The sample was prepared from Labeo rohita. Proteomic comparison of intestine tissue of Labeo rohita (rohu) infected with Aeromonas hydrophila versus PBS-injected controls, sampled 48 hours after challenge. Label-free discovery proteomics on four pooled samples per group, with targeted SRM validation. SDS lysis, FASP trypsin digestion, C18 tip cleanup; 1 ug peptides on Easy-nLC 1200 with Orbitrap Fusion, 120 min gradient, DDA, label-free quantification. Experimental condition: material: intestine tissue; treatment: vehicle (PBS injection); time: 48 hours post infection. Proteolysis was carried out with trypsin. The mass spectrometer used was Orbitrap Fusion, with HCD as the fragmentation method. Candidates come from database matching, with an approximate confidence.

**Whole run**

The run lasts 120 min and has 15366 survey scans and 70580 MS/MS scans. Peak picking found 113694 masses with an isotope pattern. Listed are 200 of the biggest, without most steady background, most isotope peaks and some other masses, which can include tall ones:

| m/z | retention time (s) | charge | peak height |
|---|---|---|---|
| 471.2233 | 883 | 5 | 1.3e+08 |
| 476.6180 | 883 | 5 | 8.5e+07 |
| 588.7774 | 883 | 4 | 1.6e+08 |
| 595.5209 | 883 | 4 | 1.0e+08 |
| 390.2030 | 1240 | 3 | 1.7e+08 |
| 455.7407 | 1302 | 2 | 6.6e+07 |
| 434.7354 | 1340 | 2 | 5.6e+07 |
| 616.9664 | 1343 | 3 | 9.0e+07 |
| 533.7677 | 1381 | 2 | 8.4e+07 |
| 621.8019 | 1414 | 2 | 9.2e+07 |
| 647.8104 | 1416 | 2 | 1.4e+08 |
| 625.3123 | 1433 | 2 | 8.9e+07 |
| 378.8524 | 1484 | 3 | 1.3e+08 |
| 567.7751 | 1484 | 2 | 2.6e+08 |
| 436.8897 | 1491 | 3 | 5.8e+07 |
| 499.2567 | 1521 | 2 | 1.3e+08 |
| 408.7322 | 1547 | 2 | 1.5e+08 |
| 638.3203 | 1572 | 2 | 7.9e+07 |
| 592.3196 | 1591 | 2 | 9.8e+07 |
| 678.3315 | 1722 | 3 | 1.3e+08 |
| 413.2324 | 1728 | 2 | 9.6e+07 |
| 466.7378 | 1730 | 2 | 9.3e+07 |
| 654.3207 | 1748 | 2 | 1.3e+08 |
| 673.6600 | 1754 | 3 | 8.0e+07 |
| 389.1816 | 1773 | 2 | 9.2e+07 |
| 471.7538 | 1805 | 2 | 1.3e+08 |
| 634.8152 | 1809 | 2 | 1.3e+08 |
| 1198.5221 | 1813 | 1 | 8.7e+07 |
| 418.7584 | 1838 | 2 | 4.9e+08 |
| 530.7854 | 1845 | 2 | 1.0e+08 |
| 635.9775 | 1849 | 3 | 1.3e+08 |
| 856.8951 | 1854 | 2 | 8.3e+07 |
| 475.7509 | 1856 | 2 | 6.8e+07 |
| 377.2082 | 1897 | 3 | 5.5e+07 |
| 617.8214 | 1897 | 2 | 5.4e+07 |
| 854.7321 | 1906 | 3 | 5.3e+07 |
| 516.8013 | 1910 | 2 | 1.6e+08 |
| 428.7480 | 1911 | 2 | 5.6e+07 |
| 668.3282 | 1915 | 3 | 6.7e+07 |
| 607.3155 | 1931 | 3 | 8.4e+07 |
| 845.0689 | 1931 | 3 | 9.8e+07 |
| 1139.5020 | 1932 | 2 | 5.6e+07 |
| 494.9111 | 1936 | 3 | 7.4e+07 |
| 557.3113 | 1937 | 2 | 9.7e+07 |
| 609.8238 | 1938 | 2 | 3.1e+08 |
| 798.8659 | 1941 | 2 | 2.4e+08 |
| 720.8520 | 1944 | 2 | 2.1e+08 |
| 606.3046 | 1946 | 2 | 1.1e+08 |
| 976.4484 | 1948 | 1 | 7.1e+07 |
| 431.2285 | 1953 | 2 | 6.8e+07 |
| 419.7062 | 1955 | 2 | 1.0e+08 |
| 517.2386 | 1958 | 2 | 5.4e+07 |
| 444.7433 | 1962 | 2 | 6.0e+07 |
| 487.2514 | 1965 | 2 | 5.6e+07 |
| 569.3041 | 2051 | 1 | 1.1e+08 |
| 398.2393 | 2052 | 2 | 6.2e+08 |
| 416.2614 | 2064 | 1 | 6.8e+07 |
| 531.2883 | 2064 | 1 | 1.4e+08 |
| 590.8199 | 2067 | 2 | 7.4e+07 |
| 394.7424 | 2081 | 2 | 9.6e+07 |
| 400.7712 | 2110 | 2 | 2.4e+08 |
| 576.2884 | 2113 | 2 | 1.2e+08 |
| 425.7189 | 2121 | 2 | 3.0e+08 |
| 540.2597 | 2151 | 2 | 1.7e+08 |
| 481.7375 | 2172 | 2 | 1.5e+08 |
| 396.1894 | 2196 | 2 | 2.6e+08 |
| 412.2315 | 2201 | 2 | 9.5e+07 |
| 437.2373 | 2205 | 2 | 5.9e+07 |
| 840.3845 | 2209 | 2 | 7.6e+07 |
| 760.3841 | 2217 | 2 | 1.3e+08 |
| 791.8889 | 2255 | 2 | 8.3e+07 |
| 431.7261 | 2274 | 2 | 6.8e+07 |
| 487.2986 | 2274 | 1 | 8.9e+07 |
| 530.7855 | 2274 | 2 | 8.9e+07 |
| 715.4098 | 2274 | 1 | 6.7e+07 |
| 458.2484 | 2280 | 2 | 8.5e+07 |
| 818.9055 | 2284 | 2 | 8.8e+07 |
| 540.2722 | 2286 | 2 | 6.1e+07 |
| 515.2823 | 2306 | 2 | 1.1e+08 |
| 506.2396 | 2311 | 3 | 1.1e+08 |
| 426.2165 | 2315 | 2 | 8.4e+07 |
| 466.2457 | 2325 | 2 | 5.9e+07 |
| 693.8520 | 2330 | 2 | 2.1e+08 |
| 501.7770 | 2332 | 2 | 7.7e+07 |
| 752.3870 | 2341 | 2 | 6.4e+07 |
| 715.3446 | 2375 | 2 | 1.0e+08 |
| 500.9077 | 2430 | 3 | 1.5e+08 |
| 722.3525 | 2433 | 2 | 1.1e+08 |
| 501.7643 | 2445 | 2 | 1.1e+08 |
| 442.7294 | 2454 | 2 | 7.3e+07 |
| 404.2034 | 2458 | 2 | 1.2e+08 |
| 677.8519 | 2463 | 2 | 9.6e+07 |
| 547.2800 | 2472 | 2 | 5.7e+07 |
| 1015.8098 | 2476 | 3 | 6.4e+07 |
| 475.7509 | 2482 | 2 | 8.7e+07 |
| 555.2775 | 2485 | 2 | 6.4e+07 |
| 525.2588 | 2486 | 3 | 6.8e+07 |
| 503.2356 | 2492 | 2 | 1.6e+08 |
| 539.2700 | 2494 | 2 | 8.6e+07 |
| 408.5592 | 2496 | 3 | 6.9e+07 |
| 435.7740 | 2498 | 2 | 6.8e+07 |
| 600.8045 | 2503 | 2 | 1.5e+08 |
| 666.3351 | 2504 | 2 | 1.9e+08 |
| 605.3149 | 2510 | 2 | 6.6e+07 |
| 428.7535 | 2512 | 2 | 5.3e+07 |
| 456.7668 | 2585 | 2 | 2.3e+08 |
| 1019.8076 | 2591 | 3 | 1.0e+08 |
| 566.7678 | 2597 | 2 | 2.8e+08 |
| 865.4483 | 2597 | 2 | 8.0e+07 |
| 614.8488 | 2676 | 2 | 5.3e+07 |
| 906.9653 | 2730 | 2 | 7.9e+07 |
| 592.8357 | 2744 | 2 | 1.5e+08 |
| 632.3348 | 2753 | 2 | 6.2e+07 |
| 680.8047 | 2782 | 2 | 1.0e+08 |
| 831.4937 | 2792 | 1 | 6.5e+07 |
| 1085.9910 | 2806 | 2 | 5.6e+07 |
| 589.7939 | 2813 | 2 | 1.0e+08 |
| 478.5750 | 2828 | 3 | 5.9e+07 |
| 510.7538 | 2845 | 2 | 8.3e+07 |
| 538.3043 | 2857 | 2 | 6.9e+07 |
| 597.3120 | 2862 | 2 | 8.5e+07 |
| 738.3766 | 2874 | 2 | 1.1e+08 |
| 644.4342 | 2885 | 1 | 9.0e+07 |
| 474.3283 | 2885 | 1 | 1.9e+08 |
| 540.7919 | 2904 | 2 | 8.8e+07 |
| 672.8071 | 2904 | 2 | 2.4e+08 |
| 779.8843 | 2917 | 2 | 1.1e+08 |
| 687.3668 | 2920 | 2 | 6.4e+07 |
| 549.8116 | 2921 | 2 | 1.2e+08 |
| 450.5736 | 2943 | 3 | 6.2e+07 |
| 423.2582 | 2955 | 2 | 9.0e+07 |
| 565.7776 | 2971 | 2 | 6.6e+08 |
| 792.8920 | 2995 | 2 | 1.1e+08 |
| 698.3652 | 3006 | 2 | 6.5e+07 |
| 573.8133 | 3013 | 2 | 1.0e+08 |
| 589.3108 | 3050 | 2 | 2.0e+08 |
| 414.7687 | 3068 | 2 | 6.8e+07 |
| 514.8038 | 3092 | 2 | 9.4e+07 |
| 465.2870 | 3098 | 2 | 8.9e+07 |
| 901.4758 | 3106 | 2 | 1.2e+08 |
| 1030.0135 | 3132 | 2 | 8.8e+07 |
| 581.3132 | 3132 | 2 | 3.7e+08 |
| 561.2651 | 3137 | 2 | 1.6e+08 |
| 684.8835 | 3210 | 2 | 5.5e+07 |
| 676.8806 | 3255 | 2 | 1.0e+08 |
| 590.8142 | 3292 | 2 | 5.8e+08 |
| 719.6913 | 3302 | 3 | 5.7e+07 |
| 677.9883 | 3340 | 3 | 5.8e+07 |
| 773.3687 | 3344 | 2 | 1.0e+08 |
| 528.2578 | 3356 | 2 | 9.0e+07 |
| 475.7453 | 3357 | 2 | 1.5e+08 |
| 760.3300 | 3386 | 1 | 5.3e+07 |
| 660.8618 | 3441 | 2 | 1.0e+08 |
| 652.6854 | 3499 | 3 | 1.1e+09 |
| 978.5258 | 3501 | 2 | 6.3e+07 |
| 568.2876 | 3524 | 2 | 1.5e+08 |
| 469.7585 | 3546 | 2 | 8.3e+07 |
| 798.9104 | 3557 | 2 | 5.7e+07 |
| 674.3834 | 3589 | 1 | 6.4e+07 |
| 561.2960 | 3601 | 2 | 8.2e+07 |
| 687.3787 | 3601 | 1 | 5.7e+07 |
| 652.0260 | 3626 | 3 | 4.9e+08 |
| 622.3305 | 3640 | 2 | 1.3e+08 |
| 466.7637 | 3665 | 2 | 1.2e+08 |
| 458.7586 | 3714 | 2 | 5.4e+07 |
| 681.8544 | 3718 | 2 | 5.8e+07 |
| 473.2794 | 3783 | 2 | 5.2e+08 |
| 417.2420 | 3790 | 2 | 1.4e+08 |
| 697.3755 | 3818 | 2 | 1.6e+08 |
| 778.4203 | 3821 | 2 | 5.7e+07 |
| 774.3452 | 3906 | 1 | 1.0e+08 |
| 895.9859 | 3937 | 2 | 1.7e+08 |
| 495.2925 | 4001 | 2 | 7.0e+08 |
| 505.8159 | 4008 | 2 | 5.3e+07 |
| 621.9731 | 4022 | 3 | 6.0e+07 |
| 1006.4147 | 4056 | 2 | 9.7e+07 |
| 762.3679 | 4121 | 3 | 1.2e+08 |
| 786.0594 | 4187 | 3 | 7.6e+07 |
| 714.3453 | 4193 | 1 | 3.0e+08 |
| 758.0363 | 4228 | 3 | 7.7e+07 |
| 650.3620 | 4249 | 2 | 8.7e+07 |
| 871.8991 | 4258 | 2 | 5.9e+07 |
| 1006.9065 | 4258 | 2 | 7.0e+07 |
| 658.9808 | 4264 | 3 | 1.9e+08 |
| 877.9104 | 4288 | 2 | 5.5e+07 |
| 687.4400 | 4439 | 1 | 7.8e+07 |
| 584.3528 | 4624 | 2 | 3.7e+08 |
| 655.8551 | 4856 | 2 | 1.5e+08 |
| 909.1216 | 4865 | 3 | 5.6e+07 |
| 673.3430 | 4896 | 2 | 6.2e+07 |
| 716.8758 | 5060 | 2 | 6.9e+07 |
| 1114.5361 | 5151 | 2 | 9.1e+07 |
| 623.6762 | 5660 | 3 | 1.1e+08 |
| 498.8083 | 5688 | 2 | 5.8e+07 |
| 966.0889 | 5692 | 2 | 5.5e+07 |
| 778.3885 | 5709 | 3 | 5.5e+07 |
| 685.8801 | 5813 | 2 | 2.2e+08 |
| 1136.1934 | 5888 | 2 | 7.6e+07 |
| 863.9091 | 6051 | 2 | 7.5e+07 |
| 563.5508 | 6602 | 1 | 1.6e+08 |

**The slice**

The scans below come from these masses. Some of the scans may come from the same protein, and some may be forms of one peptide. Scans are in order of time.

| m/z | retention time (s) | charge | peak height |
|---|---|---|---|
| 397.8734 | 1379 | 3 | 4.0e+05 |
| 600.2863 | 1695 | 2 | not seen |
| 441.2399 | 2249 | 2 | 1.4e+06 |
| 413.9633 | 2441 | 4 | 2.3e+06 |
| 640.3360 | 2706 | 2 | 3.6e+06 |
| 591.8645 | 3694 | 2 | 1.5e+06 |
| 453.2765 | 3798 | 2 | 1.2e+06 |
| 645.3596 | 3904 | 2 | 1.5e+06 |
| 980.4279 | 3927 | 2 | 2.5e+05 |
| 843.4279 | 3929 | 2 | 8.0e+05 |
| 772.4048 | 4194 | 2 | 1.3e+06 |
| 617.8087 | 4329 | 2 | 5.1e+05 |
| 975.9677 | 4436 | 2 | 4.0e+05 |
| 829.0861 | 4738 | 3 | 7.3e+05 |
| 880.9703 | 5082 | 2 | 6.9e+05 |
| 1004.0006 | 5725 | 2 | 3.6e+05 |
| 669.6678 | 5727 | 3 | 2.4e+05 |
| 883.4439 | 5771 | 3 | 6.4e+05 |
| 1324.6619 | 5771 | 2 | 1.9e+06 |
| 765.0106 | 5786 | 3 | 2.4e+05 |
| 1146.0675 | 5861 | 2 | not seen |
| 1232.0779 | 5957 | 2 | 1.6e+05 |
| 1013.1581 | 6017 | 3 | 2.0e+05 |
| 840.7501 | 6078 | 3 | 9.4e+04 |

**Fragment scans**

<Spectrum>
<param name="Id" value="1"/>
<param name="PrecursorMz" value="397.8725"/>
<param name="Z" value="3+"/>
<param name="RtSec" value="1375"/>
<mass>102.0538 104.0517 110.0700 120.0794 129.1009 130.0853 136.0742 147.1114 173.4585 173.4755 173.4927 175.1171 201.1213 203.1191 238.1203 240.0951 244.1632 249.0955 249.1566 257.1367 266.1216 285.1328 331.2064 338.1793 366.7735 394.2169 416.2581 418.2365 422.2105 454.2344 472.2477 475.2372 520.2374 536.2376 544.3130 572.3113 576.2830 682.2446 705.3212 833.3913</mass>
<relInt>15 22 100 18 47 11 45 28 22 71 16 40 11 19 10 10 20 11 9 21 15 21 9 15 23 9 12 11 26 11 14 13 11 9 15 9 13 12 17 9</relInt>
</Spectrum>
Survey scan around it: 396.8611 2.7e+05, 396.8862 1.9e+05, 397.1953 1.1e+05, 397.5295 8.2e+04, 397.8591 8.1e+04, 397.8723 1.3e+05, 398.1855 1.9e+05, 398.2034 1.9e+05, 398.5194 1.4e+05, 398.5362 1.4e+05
Putative peptide: HFPEHQLQR 95%
Source protein: Hypoxia up-regulated protein 1 (H4Q32_022277, A0ABQ8MBU4)
Peak labels: 102.0538 immonium E, 110.0700 immonium H, 120.0794 immonium F, 175.1171 y1, 257.1367 a2, 285.1328 b2, 416.2581 y3, 454.2344 y7^2, 544.3130 y4

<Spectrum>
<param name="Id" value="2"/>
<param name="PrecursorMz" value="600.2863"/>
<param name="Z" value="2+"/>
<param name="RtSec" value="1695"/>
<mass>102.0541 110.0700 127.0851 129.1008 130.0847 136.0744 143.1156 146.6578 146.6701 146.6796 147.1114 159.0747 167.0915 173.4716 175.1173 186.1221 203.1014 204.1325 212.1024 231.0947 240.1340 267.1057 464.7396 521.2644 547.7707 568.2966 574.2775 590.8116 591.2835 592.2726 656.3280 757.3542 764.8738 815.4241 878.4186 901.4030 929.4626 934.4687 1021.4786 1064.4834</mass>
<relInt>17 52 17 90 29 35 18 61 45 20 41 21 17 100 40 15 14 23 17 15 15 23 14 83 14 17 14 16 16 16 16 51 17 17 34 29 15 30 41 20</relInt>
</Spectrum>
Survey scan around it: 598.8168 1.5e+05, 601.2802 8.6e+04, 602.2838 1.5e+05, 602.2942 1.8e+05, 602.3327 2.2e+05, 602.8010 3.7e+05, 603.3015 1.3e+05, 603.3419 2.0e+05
Putative peptide: unknown

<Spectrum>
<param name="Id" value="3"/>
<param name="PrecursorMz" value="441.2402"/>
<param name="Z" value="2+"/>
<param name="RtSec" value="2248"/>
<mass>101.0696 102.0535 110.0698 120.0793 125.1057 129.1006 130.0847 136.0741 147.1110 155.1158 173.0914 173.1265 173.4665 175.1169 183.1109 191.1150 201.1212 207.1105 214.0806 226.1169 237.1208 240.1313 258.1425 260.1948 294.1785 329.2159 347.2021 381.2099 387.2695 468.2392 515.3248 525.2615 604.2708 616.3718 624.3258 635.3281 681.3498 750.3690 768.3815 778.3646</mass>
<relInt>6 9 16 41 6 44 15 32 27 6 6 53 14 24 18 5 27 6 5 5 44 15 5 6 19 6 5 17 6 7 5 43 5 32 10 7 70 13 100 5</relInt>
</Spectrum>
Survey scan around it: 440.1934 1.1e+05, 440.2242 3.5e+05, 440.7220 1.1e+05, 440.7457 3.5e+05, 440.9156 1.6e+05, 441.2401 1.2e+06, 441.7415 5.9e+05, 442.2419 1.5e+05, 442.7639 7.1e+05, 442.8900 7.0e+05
Putative peptide: LSGVGSSFK 99%
Source protein: Hypoxia up-regulated protein 1 (H4Q32_022277, A0ABQ8MBU4)
Peak labels: 120.0793 immonium F, 129.1006 y1-H2O, 130.0847 y1-NH3, 147.1110 y1, 173.1265 a2, 183.1109 b2-H2O, 201.1212 b2, 240.1313 b3-H2O, 258.1425 b3, 294.1785 y2, 381.2099 y3, 468.2392 y4, 525.2615 y5, 624.3258 y6, 681.3498 y7, 750.3690 y8-H2O, 768.3815 y8

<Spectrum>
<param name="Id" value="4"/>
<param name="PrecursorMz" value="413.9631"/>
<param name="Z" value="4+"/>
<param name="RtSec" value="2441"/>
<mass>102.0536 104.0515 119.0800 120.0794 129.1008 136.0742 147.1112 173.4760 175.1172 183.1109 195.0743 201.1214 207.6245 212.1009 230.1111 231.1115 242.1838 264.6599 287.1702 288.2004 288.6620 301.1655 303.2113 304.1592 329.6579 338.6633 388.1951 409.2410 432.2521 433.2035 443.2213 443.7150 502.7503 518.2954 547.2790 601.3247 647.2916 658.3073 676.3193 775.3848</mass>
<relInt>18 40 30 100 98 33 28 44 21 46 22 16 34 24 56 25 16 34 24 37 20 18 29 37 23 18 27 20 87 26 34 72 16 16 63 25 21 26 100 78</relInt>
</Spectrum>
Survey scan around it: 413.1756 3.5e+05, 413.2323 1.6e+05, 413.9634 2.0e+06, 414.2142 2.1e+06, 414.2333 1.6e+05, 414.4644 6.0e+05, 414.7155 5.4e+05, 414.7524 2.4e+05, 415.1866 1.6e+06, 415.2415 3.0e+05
Putative peptide: QFIAEAKDTLMTER 55%; alternatively something unlisted 45%
Source protein: Protein phosphatase PP2A regulatory subunit A (H4Q32_028828, A0ABQ8L6T5), if the peptide is right
Peak labels: 102.0536 immonium E, 104.0515 immonium M, 120.0794 immonium F, 175.1172 y1, 304.1592 y2, 433.2035 y7^2, 443.2213 b4-NH3, 443.7150 b8-NH3^2, 502.7503 b9^2

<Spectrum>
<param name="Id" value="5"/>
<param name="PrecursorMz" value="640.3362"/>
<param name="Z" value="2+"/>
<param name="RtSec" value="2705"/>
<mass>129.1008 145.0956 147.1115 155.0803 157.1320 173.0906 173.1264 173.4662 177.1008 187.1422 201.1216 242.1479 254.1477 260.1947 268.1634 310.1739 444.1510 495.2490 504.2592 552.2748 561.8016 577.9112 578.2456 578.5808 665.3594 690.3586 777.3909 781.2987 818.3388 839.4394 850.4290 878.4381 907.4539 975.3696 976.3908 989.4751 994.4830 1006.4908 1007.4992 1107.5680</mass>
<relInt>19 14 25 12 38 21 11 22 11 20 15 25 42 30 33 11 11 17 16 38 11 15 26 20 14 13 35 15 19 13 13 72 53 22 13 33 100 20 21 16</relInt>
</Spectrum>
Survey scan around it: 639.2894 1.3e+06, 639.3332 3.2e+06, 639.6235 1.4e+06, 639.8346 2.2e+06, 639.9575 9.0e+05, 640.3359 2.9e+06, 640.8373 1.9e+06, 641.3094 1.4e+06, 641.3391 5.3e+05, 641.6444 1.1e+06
Putative peptide: ATISGANLGANYK 99%
Source protein: Dehydrogenase/reductase SDR family member 11 (ROHU_034225, A0A498L696)
Peak labels: 129.1008 y1-H2O, 145.0956 a2, 147.1115 y1, 155.0803 b2-H2O, 173.0906 b2, 242.1479 int(LGA), 268.1634 b3-H2O, 310.1739 y2, 495.2490 y4, 552.2748 y5, 665.3594 y6, 850.4290 y8, 907.4539 y9, 994.4830 y10, 1107.5680 y11
Probably mixed in: GTIQTSSVEDLK (2+), giving 260.1947 y2, 504.2592 y4, 690.3586 y6, 777.3909 y7, 878.4381 y8, 1006.4908 y9

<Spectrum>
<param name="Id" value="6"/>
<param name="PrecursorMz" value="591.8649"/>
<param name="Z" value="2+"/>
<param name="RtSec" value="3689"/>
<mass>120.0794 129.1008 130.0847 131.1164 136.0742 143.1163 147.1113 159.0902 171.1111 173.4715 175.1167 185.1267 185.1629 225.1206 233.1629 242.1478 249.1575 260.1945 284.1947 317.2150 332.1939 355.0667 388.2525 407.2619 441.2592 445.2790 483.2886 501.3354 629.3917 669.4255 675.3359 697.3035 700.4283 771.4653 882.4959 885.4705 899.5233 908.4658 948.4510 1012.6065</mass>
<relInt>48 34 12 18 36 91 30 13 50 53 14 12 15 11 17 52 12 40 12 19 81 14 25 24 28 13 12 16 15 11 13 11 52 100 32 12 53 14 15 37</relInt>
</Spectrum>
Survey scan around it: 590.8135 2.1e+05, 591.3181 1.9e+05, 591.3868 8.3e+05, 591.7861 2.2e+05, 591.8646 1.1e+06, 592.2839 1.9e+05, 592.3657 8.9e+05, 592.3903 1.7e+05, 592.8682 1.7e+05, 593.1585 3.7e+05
Putative peptide: AVLQAAQIAGLK 99%
Source protein: Hypoxia up-regulated protein 1 (H4Q32_022277, A0ABQ8MBU4)
Peak labels: 129.1008 y1-H2O, 130.0847 y1-NH3, 143.1163 a2, 147.1113 y1, 171.1111 b2, 185.1267 int(IA), 242.1478 int(LQ), 260.1945 y2, 284.1947 b3, 317.2150 y3, 388.2525 y4, 483.2886 b5, 501.3354 y5, 629.3917 y6, 700.4283 y7, 771.4653 y8, 882.4959 y9-NH3, 899.5233 y9, 1012.6065 y10

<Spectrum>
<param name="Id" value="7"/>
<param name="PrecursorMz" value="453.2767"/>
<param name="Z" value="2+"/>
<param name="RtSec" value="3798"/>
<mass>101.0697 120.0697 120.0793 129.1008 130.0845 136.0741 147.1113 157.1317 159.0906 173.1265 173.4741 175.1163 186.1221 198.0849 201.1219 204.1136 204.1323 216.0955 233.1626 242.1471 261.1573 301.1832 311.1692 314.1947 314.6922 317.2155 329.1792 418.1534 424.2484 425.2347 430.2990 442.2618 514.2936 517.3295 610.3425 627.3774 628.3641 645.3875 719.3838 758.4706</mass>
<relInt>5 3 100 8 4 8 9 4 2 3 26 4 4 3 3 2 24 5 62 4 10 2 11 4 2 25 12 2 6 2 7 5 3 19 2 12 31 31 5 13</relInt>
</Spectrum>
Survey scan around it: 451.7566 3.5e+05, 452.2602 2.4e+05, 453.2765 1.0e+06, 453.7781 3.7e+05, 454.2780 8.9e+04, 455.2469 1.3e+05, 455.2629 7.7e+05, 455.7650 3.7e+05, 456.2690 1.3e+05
Putative peptide: FLQSILGK 99%
Source protein: Hypoxia up-regulated protein 1 (H4Q32_022277, A0ABQ8MBU4)
Peak labels: 101.0697 immonium Q, 120.0793 immonium F, 129.1008 y1-H2O, 130.0845 y1-NH3, 147.1113 y1, 173.1265 int(SI-CO), 186.1221 y2-H2O, 198.0849 int(QS-H2O), 201.1219 int(SI), 204.1323 y2, 216.0955 int(QS), 233.1626 a2, 242.1471 int(LQ), 261.1573 b2, 311.1692 int(LQS-H2O), 314.1947 y6-H2O^2, 317.2155 y3, 329.1792 int(LQS), 430.2990 y4, 442.2618 int(LQSI), 517.3295 y5, 627.3774 y6-H2O, 628.3641 y6-NH3, 645.3875 y6, 758.4706 y7

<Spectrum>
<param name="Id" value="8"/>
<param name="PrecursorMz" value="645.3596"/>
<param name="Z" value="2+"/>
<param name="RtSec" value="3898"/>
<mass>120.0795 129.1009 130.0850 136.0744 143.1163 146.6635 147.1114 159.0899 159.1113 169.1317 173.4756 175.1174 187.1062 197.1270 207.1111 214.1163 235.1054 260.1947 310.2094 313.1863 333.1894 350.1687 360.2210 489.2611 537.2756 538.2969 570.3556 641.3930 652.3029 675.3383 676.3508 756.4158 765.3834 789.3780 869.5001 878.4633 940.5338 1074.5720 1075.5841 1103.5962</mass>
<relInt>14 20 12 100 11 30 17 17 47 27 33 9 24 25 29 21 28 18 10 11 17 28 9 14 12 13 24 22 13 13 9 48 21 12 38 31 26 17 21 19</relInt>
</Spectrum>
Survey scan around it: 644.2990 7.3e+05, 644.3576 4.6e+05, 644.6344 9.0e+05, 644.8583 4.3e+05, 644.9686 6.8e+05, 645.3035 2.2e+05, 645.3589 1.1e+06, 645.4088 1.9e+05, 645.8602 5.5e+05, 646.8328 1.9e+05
Putative peptide: SVYALDAPLAAAK 99%
Source protein: Alanine--tRNA ligase (AARS, A0A498MDH5)
Peak labels: 129.1009 y1-H2O, 130.0850 y1-NH3, 136.0744 immonium Y, 147.1114 y1, 159.1113 a2, 187.1062 b2, 207.1111 int(YA-CO), 214.1163 int(AAA), 235.1054 int(YA), 350.1687 b3, 360.2210 y4, 570.3556 y6, 641.3930 y7, 756.4158 y8, 869.5001 y9, 940.5338 y10, 1103.5962 y11

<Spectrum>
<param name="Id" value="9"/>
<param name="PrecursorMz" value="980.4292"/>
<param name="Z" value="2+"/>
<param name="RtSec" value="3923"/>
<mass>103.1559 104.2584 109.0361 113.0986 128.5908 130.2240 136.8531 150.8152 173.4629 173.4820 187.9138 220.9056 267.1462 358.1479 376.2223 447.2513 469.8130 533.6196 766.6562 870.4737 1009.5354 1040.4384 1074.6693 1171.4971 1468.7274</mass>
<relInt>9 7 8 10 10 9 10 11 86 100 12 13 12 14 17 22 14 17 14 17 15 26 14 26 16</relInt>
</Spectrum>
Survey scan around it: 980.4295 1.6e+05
Putative peptide: LSEASNWMDEEGYAAGTK as its M+1 isotope 60%; alternatively something unlisted 40%
Source protein: Hypoxia up-regulated protein 1 (H4Q32_022277, A0ABQ8MBU4), if the peptide is right
Peak labels: 376.2223 y4, 447.2513 y5, 1040.4384 y10, 1171.4971 y11

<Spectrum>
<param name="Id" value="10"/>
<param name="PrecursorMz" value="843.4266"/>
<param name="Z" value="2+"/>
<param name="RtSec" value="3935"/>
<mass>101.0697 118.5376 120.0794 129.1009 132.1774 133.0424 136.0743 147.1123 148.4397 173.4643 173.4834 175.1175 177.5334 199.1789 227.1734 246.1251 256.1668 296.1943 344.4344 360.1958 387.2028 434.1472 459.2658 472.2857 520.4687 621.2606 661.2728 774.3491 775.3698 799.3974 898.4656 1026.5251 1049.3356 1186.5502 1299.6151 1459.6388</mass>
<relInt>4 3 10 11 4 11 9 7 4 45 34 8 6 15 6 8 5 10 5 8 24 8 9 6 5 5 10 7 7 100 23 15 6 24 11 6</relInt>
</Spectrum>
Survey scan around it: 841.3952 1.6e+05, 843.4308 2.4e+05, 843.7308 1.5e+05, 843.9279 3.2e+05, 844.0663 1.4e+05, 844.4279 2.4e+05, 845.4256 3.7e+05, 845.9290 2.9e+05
Putative peptide: IIC[Carbamidomethyl]LC[Carbamidomethyl]QVPQDVANR 99%
Source protein: Alanine--tRNA ligase (AARS, A0A498MDH5)
Peak labels: 101.0697 immonium Q, 133.0424 immonium C(cam), 175.1175 y1, 199.1789 a2, 227.1734 b2, 360.1958 y3, 387.2028 b3, 434.1472 int(C[Carbamidomethyl]LC[Carbamidomethyl]), 459.2658 y4, 799.3974 y7, 898.4656 y8, 1026.5251 y9, 1186.5502 y10

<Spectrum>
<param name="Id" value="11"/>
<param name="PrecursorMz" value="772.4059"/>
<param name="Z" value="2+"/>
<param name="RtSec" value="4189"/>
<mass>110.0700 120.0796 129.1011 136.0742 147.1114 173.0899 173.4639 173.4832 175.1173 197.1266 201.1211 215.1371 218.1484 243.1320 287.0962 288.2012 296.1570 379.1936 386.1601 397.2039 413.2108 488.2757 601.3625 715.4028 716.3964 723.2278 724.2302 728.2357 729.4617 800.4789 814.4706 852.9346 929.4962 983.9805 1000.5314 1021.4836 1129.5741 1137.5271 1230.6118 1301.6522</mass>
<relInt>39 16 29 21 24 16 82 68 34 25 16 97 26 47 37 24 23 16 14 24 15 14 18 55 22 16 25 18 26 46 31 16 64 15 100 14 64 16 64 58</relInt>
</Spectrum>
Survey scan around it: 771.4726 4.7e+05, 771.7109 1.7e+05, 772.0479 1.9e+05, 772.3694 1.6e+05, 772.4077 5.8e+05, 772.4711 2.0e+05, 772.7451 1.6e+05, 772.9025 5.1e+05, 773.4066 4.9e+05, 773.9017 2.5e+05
Putative peptide: EIATEADVNLAELR 99%
Source protein: Cytochrome b-c1 complex subunit Rieske, mitochondrial (H4Q32_001334, A0ABQ8MKU4)
Peak labels: 173.0899 int(AT), 175.1173 y1, 215.1371 a2, 243.1320 b2, 288.2012 y2, 296.1570 b3-H2O, 397.2039 b4-H2O, 488.2757 y4, 601.3625 y5, 715.4028 y6, 814.4706 y7, 929.4962 y8, 1000.5314 y9, 1129.5741 y10, 1230.6118 y11, 1301.6522 y12

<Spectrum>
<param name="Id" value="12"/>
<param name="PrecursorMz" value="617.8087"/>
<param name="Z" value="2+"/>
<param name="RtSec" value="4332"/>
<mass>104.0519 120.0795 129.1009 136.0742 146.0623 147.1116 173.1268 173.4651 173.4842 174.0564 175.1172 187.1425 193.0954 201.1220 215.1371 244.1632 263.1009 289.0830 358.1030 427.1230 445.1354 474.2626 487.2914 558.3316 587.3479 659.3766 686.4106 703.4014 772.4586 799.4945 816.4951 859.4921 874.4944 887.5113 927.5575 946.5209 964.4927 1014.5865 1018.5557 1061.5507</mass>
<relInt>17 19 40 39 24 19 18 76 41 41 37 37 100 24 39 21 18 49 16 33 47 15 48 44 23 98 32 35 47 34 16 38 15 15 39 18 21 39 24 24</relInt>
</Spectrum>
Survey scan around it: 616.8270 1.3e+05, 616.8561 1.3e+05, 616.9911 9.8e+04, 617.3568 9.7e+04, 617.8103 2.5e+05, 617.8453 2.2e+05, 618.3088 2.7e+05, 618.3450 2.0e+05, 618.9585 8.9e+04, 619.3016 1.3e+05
Putative peptide: [Acetyl]-MDSSLTAAQIR 99%
Source protein: Alanine--tRNA ligase (AARS, A0A498MDH5)
Peak labels: 104.0519 immonium M, 146.0623 a1, 174.0564 b1, 175.1172 y1, 289.0830 b2, 358.1030 b3-H2O, 445.1354 b4-H2O, 487.2914 y4, 558.3316 y5, 659.3766 y6, 772.4586 y7, 859.4921 y8, 946.5209 y9, 1061.5507 y10

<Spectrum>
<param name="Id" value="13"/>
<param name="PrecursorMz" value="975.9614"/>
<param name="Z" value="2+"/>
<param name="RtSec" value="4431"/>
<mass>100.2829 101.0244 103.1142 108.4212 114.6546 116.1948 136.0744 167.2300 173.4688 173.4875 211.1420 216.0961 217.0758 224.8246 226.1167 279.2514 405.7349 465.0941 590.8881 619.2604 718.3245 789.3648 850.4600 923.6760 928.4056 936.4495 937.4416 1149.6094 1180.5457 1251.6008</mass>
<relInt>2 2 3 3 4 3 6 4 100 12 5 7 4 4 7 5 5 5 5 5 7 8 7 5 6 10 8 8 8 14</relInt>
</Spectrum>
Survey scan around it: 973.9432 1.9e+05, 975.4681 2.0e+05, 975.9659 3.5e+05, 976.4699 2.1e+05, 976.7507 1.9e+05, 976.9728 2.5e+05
Putative peptide: TNSPQTAAMLFAVDNDAGK 90%
Source protein: Alanine--tRNA ligase (AARS, A0A498MDH5)
Peak labels: 216.0961 b2, 619.2604 y6, 718.3245 y7, 789.3648 y8, 936.4495 y9, 1180.5457 y11, 1251.6008 y12

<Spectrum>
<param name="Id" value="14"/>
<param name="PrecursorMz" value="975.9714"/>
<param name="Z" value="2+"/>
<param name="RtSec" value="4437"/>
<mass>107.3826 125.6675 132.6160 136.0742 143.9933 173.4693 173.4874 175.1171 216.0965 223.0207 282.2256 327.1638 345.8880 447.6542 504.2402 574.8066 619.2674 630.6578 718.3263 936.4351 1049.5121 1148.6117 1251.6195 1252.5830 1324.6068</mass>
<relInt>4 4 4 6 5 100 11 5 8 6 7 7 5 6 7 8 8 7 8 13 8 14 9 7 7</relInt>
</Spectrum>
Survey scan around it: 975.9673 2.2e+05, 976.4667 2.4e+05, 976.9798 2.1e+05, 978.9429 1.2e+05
The same precursor as scan 13 and at about the same time. Shared peaks include that scan's b2, y6, y7, y9 and y12.
Putative peptide: TNSPQTAAMLFAVDNDAGK 90%
Source protein: Alanine--tRNA ligase (AARS, A0A498MDH5)
Peak labels: 216.0965 b2, 327.1638 int(PQT), 504.2402 y5, 619.2674 y6, 718.3263 y7, 936.4351 y9, 1049.5121 y10, 1251.6195 y12

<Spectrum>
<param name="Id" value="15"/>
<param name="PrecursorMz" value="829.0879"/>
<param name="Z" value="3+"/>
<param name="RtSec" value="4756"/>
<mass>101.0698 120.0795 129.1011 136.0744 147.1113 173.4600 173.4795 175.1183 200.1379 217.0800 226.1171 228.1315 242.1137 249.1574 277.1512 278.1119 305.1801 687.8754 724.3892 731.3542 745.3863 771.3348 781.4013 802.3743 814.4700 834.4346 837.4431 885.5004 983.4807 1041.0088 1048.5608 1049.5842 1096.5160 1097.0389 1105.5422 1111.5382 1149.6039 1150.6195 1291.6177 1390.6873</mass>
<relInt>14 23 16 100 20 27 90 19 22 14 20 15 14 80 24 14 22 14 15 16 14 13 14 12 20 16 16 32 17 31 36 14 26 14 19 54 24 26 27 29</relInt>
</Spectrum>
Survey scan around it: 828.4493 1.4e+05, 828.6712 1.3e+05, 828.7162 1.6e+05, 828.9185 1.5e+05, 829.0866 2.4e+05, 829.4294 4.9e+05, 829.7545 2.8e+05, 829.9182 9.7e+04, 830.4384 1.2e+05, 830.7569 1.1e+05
Putative peptide: LYQDEYLAVVTEEEKEQITGK 90%
Source protein: Hypoxia up-regulated protein 1 (H4Q32_022277, A0ABQ8MBU4)
Peak labels: 101.0698 immonium Q, 129.1011 y1-H2O, 136.0744 immonium Y, 147.1113 y1, 249.1574 a2, 277.1512 b2, 305.1801 y3, 745.3863 y13^2, 837.4431 y15^2, 983.4807 y17^2, 1041.0088 y18^2, 1096.5160 y19-NH3^2, 1291.6177 y11, 1390.6873 y12

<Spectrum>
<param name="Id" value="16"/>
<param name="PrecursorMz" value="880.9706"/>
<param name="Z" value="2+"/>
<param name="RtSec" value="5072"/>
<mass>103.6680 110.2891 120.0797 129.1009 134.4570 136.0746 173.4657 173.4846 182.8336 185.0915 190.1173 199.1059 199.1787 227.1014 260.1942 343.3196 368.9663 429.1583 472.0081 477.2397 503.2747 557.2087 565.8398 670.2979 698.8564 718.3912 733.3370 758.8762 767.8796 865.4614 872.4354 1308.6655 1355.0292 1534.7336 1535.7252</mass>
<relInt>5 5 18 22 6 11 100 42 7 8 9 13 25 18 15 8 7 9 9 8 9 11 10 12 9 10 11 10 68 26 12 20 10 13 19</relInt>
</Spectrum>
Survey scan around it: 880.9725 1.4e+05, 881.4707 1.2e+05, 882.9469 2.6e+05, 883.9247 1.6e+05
Putative peptide: LIPESDQIFTEVELK 90%
Source protein: Hypoxia up-regulated protein 1 (H4Q32_022277, A0ABQ8MBU4)
Peak labels: 120.0797 immonium F, 129.1009 y1-H2O, 199.1787 a2, 260.1942 y2, 429.1583 int(PESD), 670.2979 int(PESDQI), 718.3912 y6, 758.8762 y13-H2O^2, 767.8796 y13^2, 865.4614 y7, 1308.6655 y11, 1534.7336 y13, 1535.7252 y13 iso1

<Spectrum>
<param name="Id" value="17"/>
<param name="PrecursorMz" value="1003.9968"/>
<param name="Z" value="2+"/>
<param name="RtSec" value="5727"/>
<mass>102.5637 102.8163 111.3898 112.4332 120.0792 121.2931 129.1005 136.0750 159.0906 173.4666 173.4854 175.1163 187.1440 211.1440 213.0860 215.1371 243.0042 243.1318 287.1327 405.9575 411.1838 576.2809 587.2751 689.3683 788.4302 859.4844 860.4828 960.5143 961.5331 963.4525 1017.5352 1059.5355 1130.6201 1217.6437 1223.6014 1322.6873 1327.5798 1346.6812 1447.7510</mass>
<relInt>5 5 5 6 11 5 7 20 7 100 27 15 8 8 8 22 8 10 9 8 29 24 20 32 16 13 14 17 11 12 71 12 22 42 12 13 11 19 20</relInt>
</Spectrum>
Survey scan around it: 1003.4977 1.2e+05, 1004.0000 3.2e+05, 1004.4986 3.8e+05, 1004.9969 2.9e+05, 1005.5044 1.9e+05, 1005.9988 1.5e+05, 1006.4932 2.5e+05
Putative peptide: EIADMTESLGTAVISQWR 99%
Source protein: Alanine--tRNA ligase (AARS, A0A498MDH5)
Peak labels: 159.0906 immonium W, 175.1163 y1, 215.1371 a2, 243.1318 b2, 411.1838 b4-H2O, 576.2809 y4, 689.3683 y5, 788.4302 y6, 859.4844 y7, 860.4828 y7 iso1, 960.5143 y8, 1017.5352 y9, 1130.6201 y10, 1217.6437 y11, 1346.6812 y12, 1447.7510 y13

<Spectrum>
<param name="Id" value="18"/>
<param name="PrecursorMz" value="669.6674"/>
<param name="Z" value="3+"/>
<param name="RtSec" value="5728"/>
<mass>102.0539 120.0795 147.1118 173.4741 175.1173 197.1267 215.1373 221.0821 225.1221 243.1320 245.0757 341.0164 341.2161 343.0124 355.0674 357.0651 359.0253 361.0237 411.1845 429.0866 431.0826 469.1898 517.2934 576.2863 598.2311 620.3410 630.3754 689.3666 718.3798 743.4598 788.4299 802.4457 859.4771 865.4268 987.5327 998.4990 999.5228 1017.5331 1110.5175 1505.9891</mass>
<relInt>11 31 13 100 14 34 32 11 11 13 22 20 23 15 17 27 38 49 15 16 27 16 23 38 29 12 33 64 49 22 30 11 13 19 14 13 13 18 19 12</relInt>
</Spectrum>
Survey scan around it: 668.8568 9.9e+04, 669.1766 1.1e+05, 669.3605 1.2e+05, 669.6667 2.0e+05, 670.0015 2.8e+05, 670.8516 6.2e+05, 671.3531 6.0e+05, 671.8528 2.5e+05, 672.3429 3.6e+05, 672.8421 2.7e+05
The same neutral mass as scan 17, in a different charge state and at about the same time. Shared peaks include scan 17's b2, y1, y4, y5, y6, y7 and y9.
Putative peptide: EIADMTESLGTAVISQWR 90%
Source protein: Alanine--tRNA ligase (AARS, A0A498MDH5)
Peak labels: 102.0539 a1, 175.1173 y1, 215.1373 a2, 225.1221 b2-H2O, 243.1320 b2, 411.1845 b4-H2O, 576.2863 y4, 689.3666 y5, 788.4299 y6, 859.4771 y7, 999.5228 y9-H2O, 1017.5331 y9

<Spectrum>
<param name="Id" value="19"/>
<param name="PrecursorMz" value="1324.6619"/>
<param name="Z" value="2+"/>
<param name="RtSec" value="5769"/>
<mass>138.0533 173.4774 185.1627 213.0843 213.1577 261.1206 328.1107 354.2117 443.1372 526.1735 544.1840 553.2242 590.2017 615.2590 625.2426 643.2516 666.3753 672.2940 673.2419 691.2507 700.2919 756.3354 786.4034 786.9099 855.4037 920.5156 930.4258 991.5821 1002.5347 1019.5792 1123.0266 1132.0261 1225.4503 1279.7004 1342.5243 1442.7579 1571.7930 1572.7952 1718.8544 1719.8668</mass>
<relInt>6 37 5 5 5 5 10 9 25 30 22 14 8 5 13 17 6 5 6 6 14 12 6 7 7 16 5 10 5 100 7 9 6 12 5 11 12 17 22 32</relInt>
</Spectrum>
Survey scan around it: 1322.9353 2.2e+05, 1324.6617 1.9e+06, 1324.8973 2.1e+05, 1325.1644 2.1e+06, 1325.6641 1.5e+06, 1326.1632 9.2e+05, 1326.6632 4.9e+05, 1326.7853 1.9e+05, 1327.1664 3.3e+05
Putative peptide: KGPAPLNLEVPYYEFPDDDTVIVG 90%
Source protein: Cytochrome b-c1 complex subunit Rieske, mitochondrial (H4Q32_001334, A0ABQ8MKU4)
Peak labels: 328.1107 int(PDD), 354.2117 b4, 443.1372 int(PDDD), 544.1840 int(PDDDT), 553.2242 int(PYYE), 643.2516 int(PDDDTV), 666.3753 int(PLNLEV), 700.2919 int(PYYEF), 786.4034 b14^2, 786.9099 b14^2 iso1, 920.5156 b9, 930.4258 y9, 991.5821 a10, 1019.5792 b10, 1123.0266 b20-NH3^2, 1279.7004 b12, 1442.7579 b13, 1571.7930 b14, 1572.7952 b14 iso1, 1718.8544 b15, 1719.8668 b15 iso1

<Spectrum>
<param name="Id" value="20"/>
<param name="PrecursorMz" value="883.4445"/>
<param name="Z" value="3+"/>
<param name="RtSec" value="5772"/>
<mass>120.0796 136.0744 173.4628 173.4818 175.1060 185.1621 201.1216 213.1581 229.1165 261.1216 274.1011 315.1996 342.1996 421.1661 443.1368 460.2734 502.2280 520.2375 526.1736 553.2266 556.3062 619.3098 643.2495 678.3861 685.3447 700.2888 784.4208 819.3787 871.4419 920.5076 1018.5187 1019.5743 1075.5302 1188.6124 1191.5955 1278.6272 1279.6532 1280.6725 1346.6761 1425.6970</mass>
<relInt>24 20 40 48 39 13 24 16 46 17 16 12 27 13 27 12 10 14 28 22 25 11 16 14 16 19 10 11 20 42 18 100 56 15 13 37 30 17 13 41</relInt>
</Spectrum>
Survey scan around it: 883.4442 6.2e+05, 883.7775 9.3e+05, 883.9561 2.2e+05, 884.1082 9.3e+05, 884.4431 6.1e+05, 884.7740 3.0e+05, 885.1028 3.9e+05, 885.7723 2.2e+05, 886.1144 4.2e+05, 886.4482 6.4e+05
Putative peptide: KGPAPLNLEVPYYEFPDDDTVIVG 60%; alternatively something unlisted 40%
Source protein: Cytochrome b-c1 complex subunit Rieske, mitochondrial (H4Q32_001334, A0ABQ8MKU4), if the peptide is right
Peak labels: 120.0796 immonium F, 136.0744 immonium Y, 175.1060 y2, 342.1996 int(LEV), 553.2266 int(PYYE), 678.3861 b7, 920.5076 b9, 1019.5743 b10, 1278.6272 b23-NH3^2

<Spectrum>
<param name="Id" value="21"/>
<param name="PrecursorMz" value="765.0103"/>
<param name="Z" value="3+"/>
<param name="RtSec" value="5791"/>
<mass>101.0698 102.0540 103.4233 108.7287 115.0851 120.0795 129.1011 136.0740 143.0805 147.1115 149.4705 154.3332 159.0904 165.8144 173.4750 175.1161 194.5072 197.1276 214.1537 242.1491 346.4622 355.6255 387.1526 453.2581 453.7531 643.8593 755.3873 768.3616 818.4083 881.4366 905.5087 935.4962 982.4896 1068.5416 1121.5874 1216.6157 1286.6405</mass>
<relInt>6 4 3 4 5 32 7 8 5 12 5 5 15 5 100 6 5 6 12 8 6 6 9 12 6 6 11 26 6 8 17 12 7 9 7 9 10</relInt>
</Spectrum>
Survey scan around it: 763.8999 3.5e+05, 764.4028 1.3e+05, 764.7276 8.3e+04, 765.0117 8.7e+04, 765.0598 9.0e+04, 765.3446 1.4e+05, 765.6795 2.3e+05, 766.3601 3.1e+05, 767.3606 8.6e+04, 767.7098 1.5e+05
Putative peptide: unknown

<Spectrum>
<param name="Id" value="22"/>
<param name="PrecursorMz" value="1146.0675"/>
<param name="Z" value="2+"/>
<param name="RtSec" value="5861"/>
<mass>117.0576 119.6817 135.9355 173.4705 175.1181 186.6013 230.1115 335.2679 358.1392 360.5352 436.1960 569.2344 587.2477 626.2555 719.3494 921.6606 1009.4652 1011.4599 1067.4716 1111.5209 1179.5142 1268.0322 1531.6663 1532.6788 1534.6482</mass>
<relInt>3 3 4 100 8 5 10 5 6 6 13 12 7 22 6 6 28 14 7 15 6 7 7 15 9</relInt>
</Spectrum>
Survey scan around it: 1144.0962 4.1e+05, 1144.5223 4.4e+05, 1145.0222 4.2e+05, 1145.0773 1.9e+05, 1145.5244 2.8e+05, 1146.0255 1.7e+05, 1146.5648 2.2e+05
Putative peptide: unidentified

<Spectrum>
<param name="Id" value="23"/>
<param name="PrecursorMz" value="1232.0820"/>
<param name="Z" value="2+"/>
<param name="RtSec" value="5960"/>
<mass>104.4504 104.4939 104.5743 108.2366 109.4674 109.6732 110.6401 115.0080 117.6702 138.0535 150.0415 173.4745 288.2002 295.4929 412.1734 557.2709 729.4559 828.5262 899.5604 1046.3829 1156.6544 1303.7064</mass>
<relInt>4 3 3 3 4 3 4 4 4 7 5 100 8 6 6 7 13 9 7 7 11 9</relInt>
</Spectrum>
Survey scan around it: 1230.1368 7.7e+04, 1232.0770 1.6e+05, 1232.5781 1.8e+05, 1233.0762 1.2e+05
Putative peptide: YTSDDNGNYEFEQAVGTVLALR as its M+1 isotope 60%; alternatively something unlisted 40%
Source protein: Alanine--tRNA ligase (AARS, A0A498MDH5), if the peptide is right
Peak labels: 288.2002 y2, 729.4559 y7, 828.5262 y8, 899.5604 y9, 1156.6544 y11

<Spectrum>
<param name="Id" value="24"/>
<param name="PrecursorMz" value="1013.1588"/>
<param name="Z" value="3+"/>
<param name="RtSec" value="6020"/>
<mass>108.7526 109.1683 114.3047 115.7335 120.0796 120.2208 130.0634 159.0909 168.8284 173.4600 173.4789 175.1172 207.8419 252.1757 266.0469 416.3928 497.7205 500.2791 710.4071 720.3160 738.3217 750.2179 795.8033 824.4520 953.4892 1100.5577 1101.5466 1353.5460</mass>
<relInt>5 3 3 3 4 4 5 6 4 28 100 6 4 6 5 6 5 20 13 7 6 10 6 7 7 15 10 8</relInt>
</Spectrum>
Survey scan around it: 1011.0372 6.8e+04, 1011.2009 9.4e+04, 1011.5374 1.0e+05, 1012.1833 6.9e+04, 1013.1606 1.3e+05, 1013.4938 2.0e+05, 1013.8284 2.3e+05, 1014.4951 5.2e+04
Putative peptide: YDGSLTTPGC[Carbamidomethyl]TEAVVWTVFENPIPLDR 90%
Source protein: a variant or close relative of Dehydrogenase/reductase SDR family member 11 (ROHU_034225, A0A498L696)
Peak labels: 120.0796 immonium F, 159.0909 immonium W, 175.1172 y1, 500.2791 y4, 710.4071 y6, 720.3160 b7-H2O, 738.3217 b7, 824.4520 y7, 953.4892 y8, 1100.5577 y9, 1353.5460 b13

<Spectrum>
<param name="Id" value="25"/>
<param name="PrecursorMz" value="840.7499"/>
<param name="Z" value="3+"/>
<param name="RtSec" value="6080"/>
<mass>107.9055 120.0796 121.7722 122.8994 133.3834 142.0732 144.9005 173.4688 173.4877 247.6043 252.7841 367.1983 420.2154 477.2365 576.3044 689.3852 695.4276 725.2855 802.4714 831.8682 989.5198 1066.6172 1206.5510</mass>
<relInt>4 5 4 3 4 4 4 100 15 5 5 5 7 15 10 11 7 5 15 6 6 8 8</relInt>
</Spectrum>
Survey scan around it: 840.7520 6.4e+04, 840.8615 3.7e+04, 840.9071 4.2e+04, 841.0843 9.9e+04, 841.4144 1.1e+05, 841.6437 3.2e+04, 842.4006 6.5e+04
Putative peptide: EALAAAEMSMDEIEQVILVGGSTR 60%; alternatively something unlisted 40%
Source protein: Hypoxia up-regulated protein 1 (H4Q32_022277, A0ABQ8MBU4), if the peptide is right
Peak labels: 420.2154 y4, 477.2365 y5, 576.3044 y6, 689.3852 y7, 802.4714 y8

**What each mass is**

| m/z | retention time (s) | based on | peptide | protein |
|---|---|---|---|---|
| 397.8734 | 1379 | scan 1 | HFPEHQLQR | Hypoxia up-regulated protein 1 (A0ABQ8MBU4) |
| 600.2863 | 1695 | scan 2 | no label | - |
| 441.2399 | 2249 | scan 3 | LSGVGSSFK | Hypoxia up-regulated protein 1 (A0ABQ8MBU4) |
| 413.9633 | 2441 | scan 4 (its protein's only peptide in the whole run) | QFIAEAKDTLMTER (uncertain) | Protein phosphatase PP2A regulatory subunit A (A0ABQ8L6T5), if the peptide is right (rests on one peptide) |
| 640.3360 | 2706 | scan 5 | ATISGANLGANYK | Dehydrogenase/reductase SDR family member 11 (A0A498L696) |
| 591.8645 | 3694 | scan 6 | AVLQAAQIAGLK | Hypoxia up-regulated protein 1 (A0ABQ8MBU4) |
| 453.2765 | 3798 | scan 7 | FLQSILGK | Hypoxia up-regulated protein 1 (A0ABQ8MBU4) |
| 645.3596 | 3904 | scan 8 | SVYALDAPLAAAK | AARS |
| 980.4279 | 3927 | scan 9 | LSEASNWMDEEGYAAGTK as its M+1 isotope (uncertain) | Hypoxia up-regulated protein 1 (A0ABQ8MBU4), if the peptide is right |
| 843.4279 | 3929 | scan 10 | IIC[Carbamidomethyl]LC[Carbamidomethyl]QVPQDVANR | AARS |
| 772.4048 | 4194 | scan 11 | EIATEADVNLAELR | Cytochrome b-c1 complex subunit Rieske, mitochondrial (A0ABQ8MKU4) |
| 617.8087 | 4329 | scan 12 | [Acetyl]-MDSSLTAAQIR | AARS |
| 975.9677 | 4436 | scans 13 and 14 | TNSPQTAAMLFAVDNDAGK | AARS |
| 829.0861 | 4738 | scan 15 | LYQDEYLAVVTEEEKEQITGK | Hypoxia up-regulated protein 1 (A0ABQ8MBU4) |
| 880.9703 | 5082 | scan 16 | LIPESDQIFTEVELK | Hypoxia up-regulated protein 1 (A0ABQ8MBU4) |
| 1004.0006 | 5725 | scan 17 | EIADMTESLGTAVISQWR | AARS |
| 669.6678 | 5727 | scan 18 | EIADMTESLGTAVISQWR | AARS |
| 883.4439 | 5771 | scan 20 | KGPAPLNLEVPYYEFPDDDTVIVG (uncertain) | Cytochrome b-c1 complex subunit Rieske, mitochondrial (A0ABQ8MKU4), if the peptide is right |
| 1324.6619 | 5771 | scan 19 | KGPAPLNLEVPYYEFPDDDTVIVG | Cytochrome b-c1 complex subunit Rieske, mitochondrial (A0ABQ8MKU4) |
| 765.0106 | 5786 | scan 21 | no label | - |
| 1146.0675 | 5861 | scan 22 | no label | - |
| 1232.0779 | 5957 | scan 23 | YTSDDNGNYEFEQAVGTVLALR as its M+1 isotope (uncertain) | AARS, if the peptide is right |
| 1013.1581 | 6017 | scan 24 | YDGSLTTPGC[Carbamidomethyl]TEAVVWTVFENPIPLDR | a variant or close relative of Dehydrogenase/reductase SDR family member 11 (A0A498L696) |
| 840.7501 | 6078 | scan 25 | EALAAAEMSMDEIEQVILVGGSTR (uncertain) | Hypoxia up-regulated protein 1 (A0ABQ8MBU4), if the peptide is right |

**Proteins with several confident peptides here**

- Scans 1, 3, 6, 7, 15 and 16: 6 peptides of Hypoxia up-regulated protein 1 (H4Q32_022277, A0ABQ8MBU4). These scans cover residues 241-248, 261-269, 329-340, 661-669, 889-909 and 976-990 of its 1132 residues. Scans 9 and 25 may belong here too.
- Scans 5 and 24: 2 peptides of Dehydrogenase/reductase SDR family member 11 (ROHU_034225, A0A498L696) or of its close relatives.
- Scans 8, 10, 12, 13, 14, 17 and 18: 5 peptides of Alanine--tRNA ligase (AARS, A0A498MDH5). These scans cover residues 678-688, 1342-1354, 1471-1488 and 1557-1589 of its 1643 residues. Scan 23 may belong here too.
- Scans 11 and 19: 2 peptides of Cytochrome b-c1 complex subunit Rieske, mitochondrial (H4Q32_001334, A0ABQ8MKU4). These scans cover residues 182-195 and 250-273 of its 273 residues. Scan 20 may belong here too.